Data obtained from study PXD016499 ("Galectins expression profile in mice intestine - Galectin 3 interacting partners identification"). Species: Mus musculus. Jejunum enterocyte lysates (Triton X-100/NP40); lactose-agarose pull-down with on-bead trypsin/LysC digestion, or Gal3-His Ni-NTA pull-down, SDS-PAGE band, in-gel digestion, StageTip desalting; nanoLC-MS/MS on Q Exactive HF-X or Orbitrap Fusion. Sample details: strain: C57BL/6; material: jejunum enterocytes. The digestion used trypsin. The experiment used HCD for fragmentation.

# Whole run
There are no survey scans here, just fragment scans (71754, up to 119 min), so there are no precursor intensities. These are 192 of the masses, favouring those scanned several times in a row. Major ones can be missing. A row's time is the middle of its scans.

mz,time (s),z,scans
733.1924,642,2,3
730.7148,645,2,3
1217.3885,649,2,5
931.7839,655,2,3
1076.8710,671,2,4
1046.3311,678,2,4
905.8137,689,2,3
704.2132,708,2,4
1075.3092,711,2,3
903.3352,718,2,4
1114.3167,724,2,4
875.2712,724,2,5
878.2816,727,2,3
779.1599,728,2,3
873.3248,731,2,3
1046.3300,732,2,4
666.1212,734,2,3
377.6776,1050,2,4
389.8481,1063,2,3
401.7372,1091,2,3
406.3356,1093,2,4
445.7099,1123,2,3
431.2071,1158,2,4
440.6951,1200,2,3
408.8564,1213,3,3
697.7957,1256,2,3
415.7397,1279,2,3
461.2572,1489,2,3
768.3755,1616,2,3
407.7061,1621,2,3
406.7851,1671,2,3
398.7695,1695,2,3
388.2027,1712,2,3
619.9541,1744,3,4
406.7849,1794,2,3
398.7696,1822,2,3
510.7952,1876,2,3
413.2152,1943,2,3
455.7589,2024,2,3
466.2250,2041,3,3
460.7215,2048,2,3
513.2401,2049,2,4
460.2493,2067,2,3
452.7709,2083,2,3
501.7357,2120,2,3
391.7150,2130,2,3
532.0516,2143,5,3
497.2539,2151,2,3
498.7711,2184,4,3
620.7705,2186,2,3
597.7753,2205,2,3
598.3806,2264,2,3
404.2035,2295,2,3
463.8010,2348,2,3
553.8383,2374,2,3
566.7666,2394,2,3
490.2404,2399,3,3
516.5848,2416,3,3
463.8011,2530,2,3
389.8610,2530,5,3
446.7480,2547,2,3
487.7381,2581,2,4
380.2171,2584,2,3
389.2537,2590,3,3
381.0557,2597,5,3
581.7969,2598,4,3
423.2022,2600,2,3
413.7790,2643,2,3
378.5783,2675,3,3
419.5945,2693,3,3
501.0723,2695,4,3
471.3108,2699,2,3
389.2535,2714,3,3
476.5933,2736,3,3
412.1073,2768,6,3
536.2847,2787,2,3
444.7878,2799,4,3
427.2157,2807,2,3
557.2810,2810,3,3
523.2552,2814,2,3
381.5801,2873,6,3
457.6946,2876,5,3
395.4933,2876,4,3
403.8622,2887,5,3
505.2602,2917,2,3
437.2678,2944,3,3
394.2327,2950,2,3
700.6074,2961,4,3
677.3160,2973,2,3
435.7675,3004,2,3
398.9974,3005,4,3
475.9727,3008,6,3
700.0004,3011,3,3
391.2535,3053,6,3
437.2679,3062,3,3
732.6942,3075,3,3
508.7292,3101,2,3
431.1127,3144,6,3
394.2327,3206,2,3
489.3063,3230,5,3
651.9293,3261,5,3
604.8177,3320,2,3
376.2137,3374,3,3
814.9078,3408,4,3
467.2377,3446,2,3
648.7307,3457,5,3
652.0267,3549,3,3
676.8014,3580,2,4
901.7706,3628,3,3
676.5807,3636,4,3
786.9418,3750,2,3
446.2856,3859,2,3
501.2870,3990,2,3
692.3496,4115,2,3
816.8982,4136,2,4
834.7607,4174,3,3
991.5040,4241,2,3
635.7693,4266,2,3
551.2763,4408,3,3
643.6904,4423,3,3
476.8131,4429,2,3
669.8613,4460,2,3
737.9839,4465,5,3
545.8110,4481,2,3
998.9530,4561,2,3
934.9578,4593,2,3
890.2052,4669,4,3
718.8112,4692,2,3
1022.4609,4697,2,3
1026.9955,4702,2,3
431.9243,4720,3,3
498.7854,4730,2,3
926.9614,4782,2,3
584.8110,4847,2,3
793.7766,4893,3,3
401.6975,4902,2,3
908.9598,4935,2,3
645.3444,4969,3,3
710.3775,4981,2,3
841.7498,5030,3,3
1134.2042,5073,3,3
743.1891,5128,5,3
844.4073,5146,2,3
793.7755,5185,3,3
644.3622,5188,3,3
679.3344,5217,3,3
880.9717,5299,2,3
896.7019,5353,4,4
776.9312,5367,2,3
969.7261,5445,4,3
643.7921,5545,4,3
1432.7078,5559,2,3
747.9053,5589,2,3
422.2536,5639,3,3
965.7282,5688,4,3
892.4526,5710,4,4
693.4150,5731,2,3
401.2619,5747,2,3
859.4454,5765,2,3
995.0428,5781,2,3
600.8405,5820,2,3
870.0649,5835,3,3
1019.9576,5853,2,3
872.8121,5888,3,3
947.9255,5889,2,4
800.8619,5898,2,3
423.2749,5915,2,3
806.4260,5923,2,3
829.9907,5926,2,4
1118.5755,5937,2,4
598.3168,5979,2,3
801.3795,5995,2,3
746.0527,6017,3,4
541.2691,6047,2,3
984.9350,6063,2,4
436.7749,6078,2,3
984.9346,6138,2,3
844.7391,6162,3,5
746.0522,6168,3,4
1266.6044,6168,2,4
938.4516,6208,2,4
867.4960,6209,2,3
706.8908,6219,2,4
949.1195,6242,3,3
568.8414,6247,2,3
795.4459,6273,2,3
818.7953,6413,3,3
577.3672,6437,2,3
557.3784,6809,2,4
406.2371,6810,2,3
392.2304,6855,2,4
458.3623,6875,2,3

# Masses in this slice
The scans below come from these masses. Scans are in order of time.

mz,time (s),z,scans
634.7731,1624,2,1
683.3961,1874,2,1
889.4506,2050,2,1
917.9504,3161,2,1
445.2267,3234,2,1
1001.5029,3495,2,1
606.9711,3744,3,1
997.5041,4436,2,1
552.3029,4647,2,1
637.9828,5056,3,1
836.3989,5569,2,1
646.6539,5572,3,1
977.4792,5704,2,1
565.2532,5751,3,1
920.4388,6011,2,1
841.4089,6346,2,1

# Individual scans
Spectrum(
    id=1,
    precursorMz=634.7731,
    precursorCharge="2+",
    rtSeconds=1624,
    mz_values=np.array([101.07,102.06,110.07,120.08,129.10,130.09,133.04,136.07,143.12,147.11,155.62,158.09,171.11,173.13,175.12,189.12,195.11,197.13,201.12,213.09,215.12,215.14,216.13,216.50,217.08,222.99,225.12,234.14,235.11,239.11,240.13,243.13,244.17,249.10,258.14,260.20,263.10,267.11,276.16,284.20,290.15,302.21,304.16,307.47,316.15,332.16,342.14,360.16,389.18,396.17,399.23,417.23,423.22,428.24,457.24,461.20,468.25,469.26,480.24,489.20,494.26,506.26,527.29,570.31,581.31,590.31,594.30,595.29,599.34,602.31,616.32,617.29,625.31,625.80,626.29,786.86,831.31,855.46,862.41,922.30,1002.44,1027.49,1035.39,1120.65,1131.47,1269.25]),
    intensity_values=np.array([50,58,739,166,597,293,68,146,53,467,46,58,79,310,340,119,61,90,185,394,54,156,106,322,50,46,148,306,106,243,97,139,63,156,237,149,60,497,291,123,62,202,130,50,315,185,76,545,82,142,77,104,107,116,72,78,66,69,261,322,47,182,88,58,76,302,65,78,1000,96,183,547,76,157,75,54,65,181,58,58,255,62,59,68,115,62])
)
Match: HEFC[Carbamidomethyl]TSC[Carbamidomethyl]ISK (99%)
Peak annotations:
102.06	immonium E
110.07	immonium H
120.08	immonium F
129.10	y1-H2O
130.09	y1-NH3
133.04	immonium C(cam)
147.11	y1
216.13	y2-H2O
234.14	y2
239.11	a2
249.10	b2-H2O
267.11	b2
396.17	b3-H2O
594.30	y5
922.30	b7
1002.44	y8
1035.39	b8
1131.47	y9

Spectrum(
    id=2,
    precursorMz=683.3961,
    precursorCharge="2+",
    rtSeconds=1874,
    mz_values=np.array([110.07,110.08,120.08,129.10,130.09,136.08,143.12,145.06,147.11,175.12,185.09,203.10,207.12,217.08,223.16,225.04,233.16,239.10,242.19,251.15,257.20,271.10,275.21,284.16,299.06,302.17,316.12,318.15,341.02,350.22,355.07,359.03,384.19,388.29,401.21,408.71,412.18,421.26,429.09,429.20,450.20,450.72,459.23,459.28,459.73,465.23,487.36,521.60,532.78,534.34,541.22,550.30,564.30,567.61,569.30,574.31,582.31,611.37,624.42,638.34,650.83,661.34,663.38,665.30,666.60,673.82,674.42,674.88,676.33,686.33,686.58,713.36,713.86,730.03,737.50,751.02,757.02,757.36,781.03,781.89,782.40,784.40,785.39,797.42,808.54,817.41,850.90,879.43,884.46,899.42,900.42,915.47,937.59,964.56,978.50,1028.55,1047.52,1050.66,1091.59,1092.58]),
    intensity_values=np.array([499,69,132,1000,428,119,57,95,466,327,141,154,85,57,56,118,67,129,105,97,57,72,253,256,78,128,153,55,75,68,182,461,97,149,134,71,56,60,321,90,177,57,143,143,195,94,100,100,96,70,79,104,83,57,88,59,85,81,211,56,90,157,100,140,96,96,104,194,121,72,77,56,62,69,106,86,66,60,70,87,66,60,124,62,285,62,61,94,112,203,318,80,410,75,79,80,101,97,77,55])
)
Match: GSGNLEAIHVIKK (99%)
Peak annotations:
110.07	immonium H
129.10	y1-H2O
130.09	y1-NH3
145.06	b2
147.11	y1
257.20	y2-H2O
275.21	y2
316.12	b4
350.22	int IHV
388.29	y3
401.21	a5
412.18	b5-NH3
421.26	int AIHV
429.20	b5
487.36	y4
541.22	b6-NH3
611.37	y11²⁺
624.42	y5
674.88	precursor-NH3²⁺
737.50	y6
808.54	y7
879.43	b9
937.59	y8
978.50	b10
1050.66	y9
1091.59	b11
Probably mixed in: TTVYVVEDQRR, 2+, precursor 683.36. Ions: y1 175.12, b2 203.10, b3 302.17, y3 459.28, b4 465.23, b5 564.30

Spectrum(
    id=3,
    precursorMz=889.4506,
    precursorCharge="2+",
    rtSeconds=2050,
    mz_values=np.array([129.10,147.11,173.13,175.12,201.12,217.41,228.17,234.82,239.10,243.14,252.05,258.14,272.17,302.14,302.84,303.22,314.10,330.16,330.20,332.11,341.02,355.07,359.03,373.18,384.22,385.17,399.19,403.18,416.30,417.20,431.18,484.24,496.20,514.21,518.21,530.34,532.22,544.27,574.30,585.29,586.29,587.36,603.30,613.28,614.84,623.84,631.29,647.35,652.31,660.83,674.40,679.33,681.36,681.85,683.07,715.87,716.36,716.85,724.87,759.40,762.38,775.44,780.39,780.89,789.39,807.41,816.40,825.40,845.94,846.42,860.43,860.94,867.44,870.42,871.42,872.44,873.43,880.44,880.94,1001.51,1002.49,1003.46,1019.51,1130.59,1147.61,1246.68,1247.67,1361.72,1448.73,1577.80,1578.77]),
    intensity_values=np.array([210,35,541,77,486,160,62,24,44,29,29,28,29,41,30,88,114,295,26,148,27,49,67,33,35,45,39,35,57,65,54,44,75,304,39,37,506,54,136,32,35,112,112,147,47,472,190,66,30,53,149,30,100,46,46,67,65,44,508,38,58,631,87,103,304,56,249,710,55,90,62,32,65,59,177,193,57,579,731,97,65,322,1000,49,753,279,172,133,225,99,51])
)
Match: SLESDVKEDTSGNLRK (99%)
Peak annotations:
129.10	y1-H2O
147.11	y1
173.13	a2
201.12	b2
228.17	int VK
302.14	int SDV
303.22	y2
314.10	int ESD-H2O
330.16	b3
332.11	int ESD
399.19	b4-H2O
416.30	y3
417.20	b4
431.18	int ESDV
514.21	b5-H2O
530.34	y4
532.22	b5
574.30	y10²⁺
587.36	y5
603.30	a6
613.28	b6-H2O
614.84	y11-H2O²⁺
623.84	y11²⁺
631.29	b6
674.40	y6
681.36	y12²⁺
715.87	y13-H2O²⁺
716.36	y13-NH3²⁺
724.87	y13²⁺
759.40	b7
775.44	y7
780.39	y14-H2O²⁺
780.89	y14-NH3²⁺
789.39	y14²⁺
807.41	b15-H2O²⁺
816.40	b15²⁺
845.94	y15²⁺
870.42	b8-H2O
873.43	y8-NH3
880.44	precursor-H2O²⁺
880.94	precursor-NH3²⁺
1001.51	y9-H2O
1002.49	y9-NH3
1003.46	b9
1019.51	y9
1130.59	y10-NH3
1147.61	y10
1246.68	y11
1361.72	y12
1448.73	y13
1577.80	y14

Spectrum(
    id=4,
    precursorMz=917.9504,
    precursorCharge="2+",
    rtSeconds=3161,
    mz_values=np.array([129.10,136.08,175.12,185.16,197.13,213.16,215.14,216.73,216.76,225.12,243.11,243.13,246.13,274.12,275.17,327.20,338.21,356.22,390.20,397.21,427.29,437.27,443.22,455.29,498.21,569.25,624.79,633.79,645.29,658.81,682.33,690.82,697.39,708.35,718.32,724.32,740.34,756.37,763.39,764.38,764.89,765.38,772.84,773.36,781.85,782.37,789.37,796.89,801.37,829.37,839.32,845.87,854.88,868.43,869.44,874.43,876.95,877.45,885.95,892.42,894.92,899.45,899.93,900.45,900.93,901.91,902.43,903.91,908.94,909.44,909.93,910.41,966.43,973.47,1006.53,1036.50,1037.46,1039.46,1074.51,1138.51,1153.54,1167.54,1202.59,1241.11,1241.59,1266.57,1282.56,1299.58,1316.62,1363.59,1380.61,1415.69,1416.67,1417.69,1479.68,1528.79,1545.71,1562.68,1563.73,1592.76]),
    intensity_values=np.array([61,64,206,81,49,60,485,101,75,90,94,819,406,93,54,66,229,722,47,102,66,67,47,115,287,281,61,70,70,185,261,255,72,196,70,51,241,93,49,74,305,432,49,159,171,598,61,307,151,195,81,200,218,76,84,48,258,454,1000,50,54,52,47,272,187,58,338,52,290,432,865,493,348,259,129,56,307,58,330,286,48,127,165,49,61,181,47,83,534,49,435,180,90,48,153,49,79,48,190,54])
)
Match: EILVNQTAHM[Oxidation]LAC[Carbamidomethyl]YR (99%)
Peak annotations:
136.08	immonium Y
175.12	y1
215.14	a2
225.12	b2-H2O
243.13	b2
327.20	int LVN
356.22	b3
427.29	a4
437.27	b4-H2O
443.22	int VNQT
455.29	b4
498.21	y3
569.25	y4
624.79	y10-H2O²⁺
633.79	y10²⁺
658.81	y11-CH4SO²⁺
682.33	y5
690.82	y11²⁺
697.39	b6
708.35	y12-CH4SO²⁺
740.34	y12²⁺
764.89	y13-CH4SO²⁺
765.38	y13-CH4SO²⁺+i
796.89	y13²⁺
829.37	y6
885.95	precursor-CH4SO²⁺
902.43	y7-CH4SO
908.94	precursor-H2O²⁺
909.44	precursor-NH3²⁺
966.43	y7
973.47	y8-CH4SO
1006.53	b9
1037.46	y8
1074.51	y9-CH4SO
1138.51	y9
1266.57	y10
1316.62	y11-CH4SO
1363.59	y11-NH3
1380.61	y11
1415.69	y12-CH4SO
1479.68	y12
1592.76	y13

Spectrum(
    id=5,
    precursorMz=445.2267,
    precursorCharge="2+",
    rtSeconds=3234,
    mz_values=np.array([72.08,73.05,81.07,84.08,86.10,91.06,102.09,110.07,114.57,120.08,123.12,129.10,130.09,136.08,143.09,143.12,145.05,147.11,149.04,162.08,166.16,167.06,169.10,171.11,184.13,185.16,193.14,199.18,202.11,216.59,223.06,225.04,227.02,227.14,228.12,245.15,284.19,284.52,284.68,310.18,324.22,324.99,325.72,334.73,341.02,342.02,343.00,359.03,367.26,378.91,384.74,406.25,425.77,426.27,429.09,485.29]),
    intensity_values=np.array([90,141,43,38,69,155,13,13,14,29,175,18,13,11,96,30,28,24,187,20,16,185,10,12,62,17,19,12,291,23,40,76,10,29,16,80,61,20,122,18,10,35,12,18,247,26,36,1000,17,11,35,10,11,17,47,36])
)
Match: VADFFYK (85%)
Peak annotations:
72.08	immonium V
84.08	immonium K-NH3
120.08	immonium F
129.10	y1-H2O
130.09	y1-NH3
136.08	immonium Y
143.12	a2
147.11	y1
171.11	b2
310.18	y2

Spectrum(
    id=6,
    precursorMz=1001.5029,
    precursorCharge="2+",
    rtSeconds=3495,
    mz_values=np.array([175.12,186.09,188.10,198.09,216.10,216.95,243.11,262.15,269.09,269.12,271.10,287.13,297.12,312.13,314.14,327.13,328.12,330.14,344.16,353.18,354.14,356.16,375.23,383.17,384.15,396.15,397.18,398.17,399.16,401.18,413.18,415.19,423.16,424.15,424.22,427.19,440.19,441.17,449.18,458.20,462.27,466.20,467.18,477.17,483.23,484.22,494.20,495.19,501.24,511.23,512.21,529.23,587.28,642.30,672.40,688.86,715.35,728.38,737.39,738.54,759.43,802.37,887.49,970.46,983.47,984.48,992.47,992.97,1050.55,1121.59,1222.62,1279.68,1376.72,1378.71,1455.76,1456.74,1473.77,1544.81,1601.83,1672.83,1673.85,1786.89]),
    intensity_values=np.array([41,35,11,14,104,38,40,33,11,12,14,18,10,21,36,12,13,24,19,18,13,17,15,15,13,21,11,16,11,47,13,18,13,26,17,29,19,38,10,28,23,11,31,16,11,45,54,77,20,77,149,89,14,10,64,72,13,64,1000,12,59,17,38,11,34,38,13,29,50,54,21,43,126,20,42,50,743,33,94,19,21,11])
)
Match: NTNAGAPPGTAYQSPLSLSR (99%)
Peak annotations:
175.12	y1
186.09	int NA
188.10	a2
198.09	b2-H2O
216.10	b2
243.11	int NAG
262.15	y2
287.13	int TNA
312.13	b3-H2O
314.14	int NAGA
330.14	b3
344.16	int TNAG
353.18	int PPGT
375.23	y3
383.17	b4-H2O
384.15	b4-NH3
401.18	b4
424.22	int PPGTA
440.19	b5-H2O
441.17	b5-NH3
458.20	b5
462.27	y4
501.24	a6
511.23	b6-H2O
512.21	b6-NH3
529.23	b6
587.28	int PPGTAY
672.40	y6
688.86	y13²⁺
728.38	y14-H2O²⁺
737.39	y14²⁺
759.43	y7
887.49	y8
1050.55	y9
1121.59	y10
1279.68	y12
1376.72	y13
1455.76	y14-H2O
1456.74	y14-NH3
1473.77	y14
1544.81	y15
1601.83	y16
1786.89	y18

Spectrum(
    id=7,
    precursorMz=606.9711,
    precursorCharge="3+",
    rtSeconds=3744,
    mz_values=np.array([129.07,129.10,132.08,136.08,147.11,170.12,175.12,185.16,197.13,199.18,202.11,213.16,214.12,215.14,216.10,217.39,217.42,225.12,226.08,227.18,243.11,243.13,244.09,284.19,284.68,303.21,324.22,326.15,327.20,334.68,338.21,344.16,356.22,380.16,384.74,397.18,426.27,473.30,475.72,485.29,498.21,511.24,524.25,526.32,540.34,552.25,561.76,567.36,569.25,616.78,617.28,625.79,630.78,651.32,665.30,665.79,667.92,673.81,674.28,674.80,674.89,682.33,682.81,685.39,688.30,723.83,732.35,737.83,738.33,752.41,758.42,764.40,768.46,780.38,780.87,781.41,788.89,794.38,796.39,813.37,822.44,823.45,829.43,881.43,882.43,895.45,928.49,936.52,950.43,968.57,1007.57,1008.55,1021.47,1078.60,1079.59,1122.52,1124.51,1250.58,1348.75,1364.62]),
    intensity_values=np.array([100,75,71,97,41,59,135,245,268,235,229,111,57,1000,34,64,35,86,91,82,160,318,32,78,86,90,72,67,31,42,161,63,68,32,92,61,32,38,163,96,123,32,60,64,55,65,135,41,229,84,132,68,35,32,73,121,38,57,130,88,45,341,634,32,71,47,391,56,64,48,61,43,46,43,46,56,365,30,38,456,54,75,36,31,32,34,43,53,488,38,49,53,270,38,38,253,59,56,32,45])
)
Against scan 4, the neutral mass is about 15.99 Da lighter. The peaks in common include scan 4's b2, b3, y1, y3, y4 and y5. Shifted by that mass: scan 4's y6 to 813.37, y7 to 950.43, y8 to 1021.47, y9 to 1122.52, y10 to 1250.58.
Match: EILVNQTAHMLAC[Carbamidomethyl]YR (99%)
Peak annotations:
136.08	immonium Y
175.12	y1
185.16	int LV-CO
199.18	int IL-CO
213.16	int LV
214.12	int VN
215.14	a2
225.12	b2-H2O
227.18	int IL
243.11	int NQ
243.13	b2
326.15	int NQT-H2O
327.20	int LVN
338.21	b3-H2O
344.16	int NQT
356.22	b3
475.72	y7²⁺
498.21	y3
511.24	y8²⁺
561.76	y9²⁺
569.25	y4
616.78	y10-H2O²⁺
617.28	y10-NH3²⁺
625.79	y10²⁺
673.81	y11-H2O²⁺
682.33	y5
682.81	y11²⁺
723.83	y12-NH3²⁺
732.35	y12²⁺
780.38	y13-NH3²⁺
780.87	y13-NH3²⁺+i
781.41	b7-NH3
788.89	y13²⁺
813.37	y6
950.43	y7
1021.47	y8
1122.52	y9
1250.58	y10
1364.62	y11

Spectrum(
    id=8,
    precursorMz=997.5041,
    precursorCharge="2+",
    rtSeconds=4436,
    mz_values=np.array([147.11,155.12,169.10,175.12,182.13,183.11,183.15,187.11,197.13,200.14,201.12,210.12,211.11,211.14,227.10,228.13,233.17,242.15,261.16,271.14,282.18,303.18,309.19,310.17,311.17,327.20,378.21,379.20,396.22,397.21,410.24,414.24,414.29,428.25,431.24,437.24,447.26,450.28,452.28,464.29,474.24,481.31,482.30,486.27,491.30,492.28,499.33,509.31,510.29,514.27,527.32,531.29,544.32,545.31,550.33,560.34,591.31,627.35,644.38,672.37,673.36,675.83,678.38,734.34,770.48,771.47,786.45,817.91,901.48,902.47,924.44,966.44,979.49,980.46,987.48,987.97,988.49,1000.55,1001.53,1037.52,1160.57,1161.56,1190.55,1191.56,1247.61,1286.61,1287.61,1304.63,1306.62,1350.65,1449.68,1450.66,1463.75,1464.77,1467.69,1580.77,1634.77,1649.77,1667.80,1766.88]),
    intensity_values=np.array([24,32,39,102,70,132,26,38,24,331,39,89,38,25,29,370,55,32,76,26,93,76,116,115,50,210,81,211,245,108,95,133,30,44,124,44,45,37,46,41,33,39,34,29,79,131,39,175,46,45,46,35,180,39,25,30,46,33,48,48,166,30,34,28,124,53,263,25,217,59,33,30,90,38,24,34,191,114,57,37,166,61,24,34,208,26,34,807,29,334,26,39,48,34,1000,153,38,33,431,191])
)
Match: QVVSIYGSC[Carbamidomethyl]VDLELQQR (99%)
Peak annotations:
169.10	int VS-H2O
175.12	y1
183.11	int SI-H2O
187.11	int VS
200.14	a2
201.12	int SI
210.12	b2-H2O
211.11	b2-NH3
228.13	b2
242.15	int LQ
303.18	y2
309.19	b3-H2O
310.17	b3-NH3
327.20	b3
396.22	b4-H2O
397.21	b4-NH3
414.24	b4
431.24	y3
499.33	a5
509.31	b5-H2O
510.29	b5-NH3
527.32	b5
544.32	y4
672.37	b6-H2O
673.36	y5
734.34	y12²⁺
786.45	y6
901.48	y7
988.49	precursor-H2O²⁺
1000.55	y8
1160.57	y9
1190.55	b11-H2O
1191.56	b11-H2O+i
1247.61	y10
1286.61	y11-H2O
1287.61	y11-NH3
1304.63	y11
1449.68	y12-H2O
1467.69	y12
1580.77	y13
1667.80	y14
1766.88	y15

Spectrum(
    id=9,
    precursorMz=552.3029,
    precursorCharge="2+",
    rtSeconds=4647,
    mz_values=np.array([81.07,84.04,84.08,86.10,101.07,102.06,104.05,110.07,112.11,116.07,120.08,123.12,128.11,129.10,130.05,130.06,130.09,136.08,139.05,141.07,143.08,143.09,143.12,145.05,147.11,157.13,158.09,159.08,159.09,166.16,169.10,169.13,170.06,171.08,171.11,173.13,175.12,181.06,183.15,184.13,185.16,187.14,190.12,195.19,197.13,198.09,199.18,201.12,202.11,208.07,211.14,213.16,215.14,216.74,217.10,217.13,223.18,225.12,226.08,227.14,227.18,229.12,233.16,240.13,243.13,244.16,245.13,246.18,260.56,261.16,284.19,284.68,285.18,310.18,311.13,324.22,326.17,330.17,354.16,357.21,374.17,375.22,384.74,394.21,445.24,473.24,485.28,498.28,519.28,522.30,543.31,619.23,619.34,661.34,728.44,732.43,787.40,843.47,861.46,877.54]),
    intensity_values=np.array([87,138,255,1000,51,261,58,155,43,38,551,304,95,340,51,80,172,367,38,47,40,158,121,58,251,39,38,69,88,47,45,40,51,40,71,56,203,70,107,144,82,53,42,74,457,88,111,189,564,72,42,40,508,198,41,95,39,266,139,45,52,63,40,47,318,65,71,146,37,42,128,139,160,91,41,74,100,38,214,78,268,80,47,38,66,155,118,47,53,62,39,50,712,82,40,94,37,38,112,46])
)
Match: ELELPFEVK (99%)
Peak annotations:
84.04	immonium E-H2O
84.08	immonium K-NH3
86.10	immonium L/I
102.06	a1
120.08	immonium F
129.10	y1-H2O
130.09	y1-NH3
147.11	y1
215.14	a2
225.12	b2-H2O
243.13	b2
246.18	y2
310.18	y5²⁺
354.16	b3-H2O
357.21	y3-H2O
374.17	int PFE
375.22	y3
473.24	int PFEV
619.34	y5
732.43	y6

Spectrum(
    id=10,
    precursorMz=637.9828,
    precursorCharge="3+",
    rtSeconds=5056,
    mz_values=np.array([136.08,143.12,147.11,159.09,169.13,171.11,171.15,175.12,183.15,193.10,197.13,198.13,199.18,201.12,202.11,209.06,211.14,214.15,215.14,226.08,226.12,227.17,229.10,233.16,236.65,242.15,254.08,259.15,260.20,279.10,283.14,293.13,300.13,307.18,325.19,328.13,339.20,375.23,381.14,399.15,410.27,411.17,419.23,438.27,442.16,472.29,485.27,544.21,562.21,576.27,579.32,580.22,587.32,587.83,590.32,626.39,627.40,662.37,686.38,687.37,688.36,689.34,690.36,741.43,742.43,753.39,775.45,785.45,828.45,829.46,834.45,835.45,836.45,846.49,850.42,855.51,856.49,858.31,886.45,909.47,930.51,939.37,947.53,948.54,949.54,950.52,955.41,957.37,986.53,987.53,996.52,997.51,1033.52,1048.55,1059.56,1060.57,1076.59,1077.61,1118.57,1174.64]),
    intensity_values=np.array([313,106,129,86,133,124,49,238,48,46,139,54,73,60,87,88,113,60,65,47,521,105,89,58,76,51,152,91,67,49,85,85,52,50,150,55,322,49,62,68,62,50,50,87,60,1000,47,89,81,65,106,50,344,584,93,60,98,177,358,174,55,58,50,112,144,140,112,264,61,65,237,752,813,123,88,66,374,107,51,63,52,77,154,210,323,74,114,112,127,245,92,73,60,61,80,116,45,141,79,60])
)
Match: EGETYYDVVAVVDPVTR (99%)
Peak annotations:
136.08	immonium Y
175.12	y1
236.65	y4²⁺
375.23	y3
399.15	b4-H2O
442.16	int YYD
472.29	y4
562.21	b5-H2O
580.22	b5
587.32	y5
686.38	y6
785.45	y7
856.49	y8
858.31	b7
939.37	b8-H2O
957.37	b8

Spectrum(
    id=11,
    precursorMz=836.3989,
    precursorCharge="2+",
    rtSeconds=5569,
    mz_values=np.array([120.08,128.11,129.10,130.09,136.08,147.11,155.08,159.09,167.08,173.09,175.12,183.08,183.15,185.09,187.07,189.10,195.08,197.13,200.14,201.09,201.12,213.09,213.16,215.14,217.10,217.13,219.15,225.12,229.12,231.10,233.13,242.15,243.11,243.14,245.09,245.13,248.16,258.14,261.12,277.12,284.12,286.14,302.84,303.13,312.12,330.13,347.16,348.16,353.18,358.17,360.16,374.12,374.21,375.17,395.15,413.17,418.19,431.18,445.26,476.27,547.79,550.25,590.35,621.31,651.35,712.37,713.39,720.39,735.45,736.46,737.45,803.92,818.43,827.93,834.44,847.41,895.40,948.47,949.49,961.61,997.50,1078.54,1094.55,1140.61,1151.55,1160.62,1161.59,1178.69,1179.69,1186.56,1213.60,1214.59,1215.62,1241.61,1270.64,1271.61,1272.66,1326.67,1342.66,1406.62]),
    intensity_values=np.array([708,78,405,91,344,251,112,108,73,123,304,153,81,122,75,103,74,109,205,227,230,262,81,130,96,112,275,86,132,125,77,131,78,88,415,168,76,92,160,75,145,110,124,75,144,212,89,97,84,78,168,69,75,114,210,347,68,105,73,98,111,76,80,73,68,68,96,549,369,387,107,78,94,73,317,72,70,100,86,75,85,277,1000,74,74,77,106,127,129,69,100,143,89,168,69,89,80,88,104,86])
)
Match: EAETFP[Oxidation]FNPFDLTK (60%)
Peak annotations:
120.08	immonium F
129.10	y1-H2O
130.09	y1-NH3
147.11	y1
173.09	a2
183.08	b2-H2O
201.09	b2
248.16	y2
312.12	b3-H2O
330.13	b3
360.16	int PFD
375.17	int P[Oxidation]FN
413.17	b4-H2O
431.18	b4
476.27	y4
547.79	y9²⁺
621.31	y10²⁺
720.39	y6
834.44	y7
1094.55	y9
1241.61	y10
1342.66	y11
1406.62	b12-H2O

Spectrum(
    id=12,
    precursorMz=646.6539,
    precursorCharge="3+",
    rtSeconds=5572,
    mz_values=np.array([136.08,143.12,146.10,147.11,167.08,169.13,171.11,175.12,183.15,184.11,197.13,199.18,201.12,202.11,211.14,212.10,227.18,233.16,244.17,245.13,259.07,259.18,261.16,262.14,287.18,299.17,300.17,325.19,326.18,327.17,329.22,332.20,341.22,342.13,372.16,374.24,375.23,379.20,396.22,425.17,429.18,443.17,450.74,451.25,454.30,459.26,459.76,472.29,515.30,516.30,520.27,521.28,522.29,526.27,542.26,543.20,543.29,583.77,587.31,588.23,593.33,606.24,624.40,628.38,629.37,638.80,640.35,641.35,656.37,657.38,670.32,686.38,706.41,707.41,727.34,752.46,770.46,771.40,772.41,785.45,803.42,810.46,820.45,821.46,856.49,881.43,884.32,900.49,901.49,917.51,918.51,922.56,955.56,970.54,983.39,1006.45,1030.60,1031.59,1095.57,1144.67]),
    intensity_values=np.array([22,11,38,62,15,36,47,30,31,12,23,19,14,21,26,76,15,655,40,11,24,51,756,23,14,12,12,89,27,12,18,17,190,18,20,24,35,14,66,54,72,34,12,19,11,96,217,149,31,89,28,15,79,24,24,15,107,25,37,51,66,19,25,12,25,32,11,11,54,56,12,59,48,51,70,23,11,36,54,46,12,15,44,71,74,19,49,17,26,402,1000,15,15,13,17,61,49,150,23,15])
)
Match: [Delta:H(2)C(2)]-EGETYYDVVAVVDPVTR (40%)
Peak annotations:
136.08	immonium Y
175.12	y1
342.13	b3
375.23	y3
425.17	b4-H2O
443.17	b4
472.29	y4
587.31	y5
588.23	b5-H2O
606.24	b5
686.38	y6
785.45	y7
856.49	y8
884.32	b7
955.56	y9
983.39	b8

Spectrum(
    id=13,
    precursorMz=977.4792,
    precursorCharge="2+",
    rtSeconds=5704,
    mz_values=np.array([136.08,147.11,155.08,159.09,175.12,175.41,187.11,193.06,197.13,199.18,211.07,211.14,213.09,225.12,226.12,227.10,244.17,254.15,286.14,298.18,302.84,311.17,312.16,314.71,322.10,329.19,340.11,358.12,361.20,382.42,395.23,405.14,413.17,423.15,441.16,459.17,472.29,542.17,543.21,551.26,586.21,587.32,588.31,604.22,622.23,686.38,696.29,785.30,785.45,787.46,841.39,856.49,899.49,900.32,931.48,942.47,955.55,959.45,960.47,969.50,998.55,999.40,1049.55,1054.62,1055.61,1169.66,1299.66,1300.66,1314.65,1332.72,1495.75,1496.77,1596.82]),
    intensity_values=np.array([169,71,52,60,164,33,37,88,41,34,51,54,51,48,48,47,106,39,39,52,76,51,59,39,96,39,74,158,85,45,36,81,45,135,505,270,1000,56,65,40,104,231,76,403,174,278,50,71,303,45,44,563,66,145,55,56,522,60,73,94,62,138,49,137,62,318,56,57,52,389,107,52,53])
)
Against scan 10, the neutral mass is about 42.02 Da heavier. The peaks in common include that scan's y1, y4, y5, y6, y7 and y8. Moved by the same mass: scan 10's b5 to 622.23, b7 to 900.32, b8 to 999.40.
Match: [Acetyl]-EGETYYDVVAVVDPVTR (90%)
Peak annotations:
136.08	immonium Y
175.12	y1
197.13	int PV
211.07	b2-H2O
213.09	int DP
298.18	int PVT
312.16	int VDP
340.11	b3-H2O
358.12	b3
441.16	b4-H2O
459.17	b4
472.29	y4
543.21	int TYYD
587.32	y5
604.22	b5-H2O
622.23	b5
686.38	y6
785.30	b6
785.45	y7
856.49	y8
900.32	b7
955.55	y9
999.40	b8
1054.62	y10
1169.66	y11
1332.72	y12
1596.82	y14

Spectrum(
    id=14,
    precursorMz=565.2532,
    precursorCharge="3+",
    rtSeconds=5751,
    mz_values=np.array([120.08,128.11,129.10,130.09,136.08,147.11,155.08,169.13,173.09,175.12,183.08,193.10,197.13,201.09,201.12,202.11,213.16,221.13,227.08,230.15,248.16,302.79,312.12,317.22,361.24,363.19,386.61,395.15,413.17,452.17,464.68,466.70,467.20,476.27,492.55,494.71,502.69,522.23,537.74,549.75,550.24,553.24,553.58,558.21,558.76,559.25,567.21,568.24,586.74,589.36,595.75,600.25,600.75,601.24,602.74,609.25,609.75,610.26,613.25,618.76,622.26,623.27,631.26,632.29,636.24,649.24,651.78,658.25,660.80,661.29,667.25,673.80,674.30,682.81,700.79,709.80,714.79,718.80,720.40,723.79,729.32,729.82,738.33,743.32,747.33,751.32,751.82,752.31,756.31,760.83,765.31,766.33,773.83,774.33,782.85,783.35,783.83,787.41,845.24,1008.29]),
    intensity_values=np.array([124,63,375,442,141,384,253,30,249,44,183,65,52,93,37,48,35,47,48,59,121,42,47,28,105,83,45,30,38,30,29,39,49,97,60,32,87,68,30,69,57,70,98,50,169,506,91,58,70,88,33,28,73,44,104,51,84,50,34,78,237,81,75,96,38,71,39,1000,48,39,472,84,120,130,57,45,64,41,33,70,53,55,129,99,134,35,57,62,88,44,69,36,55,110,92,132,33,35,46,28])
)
Match: EAETFPFNPFDLTK with a calcium ion in place of two protons (+37.947 Da); the site is not settled (90%)
Peak annotations:
120.08	immonium F
129.10	y1-H2O
130.09	y1-NH3
147.11	y1
173.09	a2
183.08	b2-H2O
201.09	b2
230.15	y2-H2O
248.16	y2
312.12	b3-H2O
361.24	y3
413.17	b4-H2O
522.23	y13³⁺
549.75	y9-H2O²⁺
550.24	y9-NH3²⁺
559.25	precursor-H2O³⁺
632.29	y10²⁺
661.29	y5
673.80	y11-H2O²⁺
674.30	y11-NH3²⁺
682.81	y11²⁺
738.33	y12-H2O²⁺
747.33	y12²⁺
774.33	y13-NH3²⁺
782.85	y13²⁺
783.35	y13²⁺+i

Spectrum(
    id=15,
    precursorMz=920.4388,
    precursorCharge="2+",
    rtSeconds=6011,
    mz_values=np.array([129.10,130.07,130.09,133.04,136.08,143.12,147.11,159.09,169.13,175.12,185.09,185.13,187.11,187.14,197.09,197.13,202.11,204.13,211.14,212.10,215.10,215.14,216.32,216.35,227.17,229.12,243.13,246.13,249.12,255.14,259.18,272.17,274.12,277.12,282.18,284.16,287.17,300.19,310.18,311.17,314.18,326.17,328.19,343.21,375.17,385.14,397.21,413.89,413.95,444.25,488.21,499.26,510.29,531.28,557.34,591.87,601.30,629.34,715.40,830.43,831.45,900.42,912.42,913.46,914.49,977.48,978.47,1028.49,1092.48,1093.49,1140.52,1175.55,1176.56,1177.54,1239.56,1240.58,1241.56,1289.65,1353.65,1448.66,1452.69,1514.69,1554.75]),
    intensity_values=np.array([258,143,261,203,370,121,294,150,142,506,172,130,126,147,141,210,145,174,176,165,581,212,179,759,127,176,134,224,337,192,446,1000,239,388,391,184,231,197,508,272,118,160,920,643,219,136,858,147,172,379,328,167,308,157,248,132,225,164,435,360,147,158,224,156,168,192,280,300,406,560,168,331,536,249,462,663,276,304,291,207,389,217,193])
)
Match: [Acetyl]-ATLC[Carbamidomethyl]LFDM[Oxidation]DGTLTAPR (99%)
Peak annotations:
133.04	immonium C(cam)
175.12	y1
187.11	a2
197.09	b2-H2O
215.10	b2
255.14	y2-NH3
272.17	y2
300.19	a3
310.18	b3-H2O
328.19	b3
343.21	y3
375.17	int TLC[Carbamidomethyl]
444.25	y4
488.21	b4
557.34	y5
601.30	b5
715.40	y7
830.43	y8
913.46	y9-CH4SO
977.48	y9
1092.48	y10
1239.56	y11

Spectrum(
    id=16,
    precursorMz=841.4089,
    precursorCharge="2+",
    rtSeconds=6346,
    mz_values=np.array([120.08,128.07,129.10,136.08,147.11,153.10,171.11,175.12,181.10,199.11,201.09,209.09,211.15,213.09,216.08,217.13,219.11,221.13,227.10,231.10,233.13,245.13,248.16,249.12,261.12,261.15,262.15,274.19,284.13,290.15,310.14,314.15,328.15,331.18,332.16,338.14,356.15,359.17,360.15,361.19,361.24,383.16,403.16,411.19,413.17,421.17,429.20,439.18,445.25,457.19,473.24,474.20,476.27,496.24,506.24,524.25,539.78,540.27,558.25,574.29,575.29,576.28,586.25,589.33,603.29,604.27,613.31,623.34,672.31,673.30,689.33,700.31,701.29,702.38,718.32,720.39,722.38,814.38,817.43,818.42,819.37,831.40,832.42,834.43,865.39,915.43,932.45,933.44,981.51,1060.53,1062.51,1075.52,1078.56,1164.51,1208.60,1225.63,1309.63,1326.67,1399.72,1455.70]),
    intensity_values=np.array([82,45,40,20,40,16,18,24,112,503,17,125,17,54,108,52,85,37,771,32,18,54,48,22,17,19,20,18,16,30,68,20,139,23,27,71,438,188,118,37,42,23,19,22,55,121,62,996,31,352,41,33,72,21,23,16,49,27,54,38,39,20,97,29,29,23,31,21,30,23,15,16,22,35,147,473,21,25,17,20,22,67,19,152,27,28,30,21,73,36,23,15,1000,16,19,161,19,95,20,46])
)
Compared with scan 14, this peptide measures about 11.93 Da lighter. The peaks in common include scan 14's y1, y2 and y3.
Match: [Delta:H(2)C(2)]-EAETFPFNPFDLTK (85%)
Peak annotations:
120.08	immonium F
128.07	a1
129.10	y1-H2O
147.11	y1
199.11	a2
201.09	int AE
209.09	b2-H2O
213.09	int ET-H2O
217.13	int FP-CO
221.13	int TF-CO
227.10	b2
231.10	int ET
245.13	int FP
248.16	y2
249.12	int TF
328.15	a3
338.14	b3-H2O
356.15	b3
359.17	int PFN
360.15	int PFD
361.24	y3
429.20	a4
439.18	b4-H2O
457.19	b4
473.24	int PFDL
474.20	int NPFD
476.27	y4
506.24	int FPFN
539.78	y9²⁺
574.29	int PFDLT
586.25	b5-H2O
603.29	int PFNPF
604.27	b5
613.31	y10²⁺
623.34	y5
702.38	y6-H2O
718.32	int PFNPFD
720.39	y6
834.43	y7
981.51	y8
1078.56	y9
1208.60	y10-NH3
1225.63	y10
1326.67	y11
1455.70	y12

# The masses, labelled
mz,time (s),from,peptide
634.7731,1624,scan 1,HEFC[Carbamidomethyl]TSC[Carbamidomethyl]ISK
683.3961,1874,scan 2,GSGNLEAIHVIKK
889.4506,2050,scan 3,SLESDVKEDTSGNLRK
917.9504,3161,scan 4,EILVNQTAHM[Oxidation]LAC[Carbamidomethyl]YR
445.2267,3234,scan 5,VADFFYK
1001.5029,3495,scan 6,NTNAGAPPGTAYQSPLSLSR
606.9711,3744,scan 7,EILVNQTAHMLAC[Carbamidomethyl]YR
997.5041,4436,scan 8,QVVSIYGSC[Carbamidomethyl]VDLELQQR
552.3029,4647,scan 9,ELELPFEVK
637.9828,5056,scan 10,EGETYYDVVAVVDPVTR
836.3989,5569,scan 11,EAETFP[Oxidation]FNPFDLTK (uncertain)
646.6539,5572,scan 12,[Delta:H(2)C(2)]-EGETYYDVVAVVDPVTR (only a guess)
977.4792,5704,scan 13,[Acetyl]-EGETYYDVVAVVDPVTR
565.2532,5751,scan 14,"EAETFPFNPFDLTK plus a calcium ion in place of two protons (+37.947 Da), site not determined"
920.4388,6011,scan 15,[Acetyl]-ATLC[Carbamidomethyl]LFDM[Oxidation]DGTLTAPR
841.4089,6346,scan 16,[Delta:H(2)C(2)]-EAETFPFNPFDLTK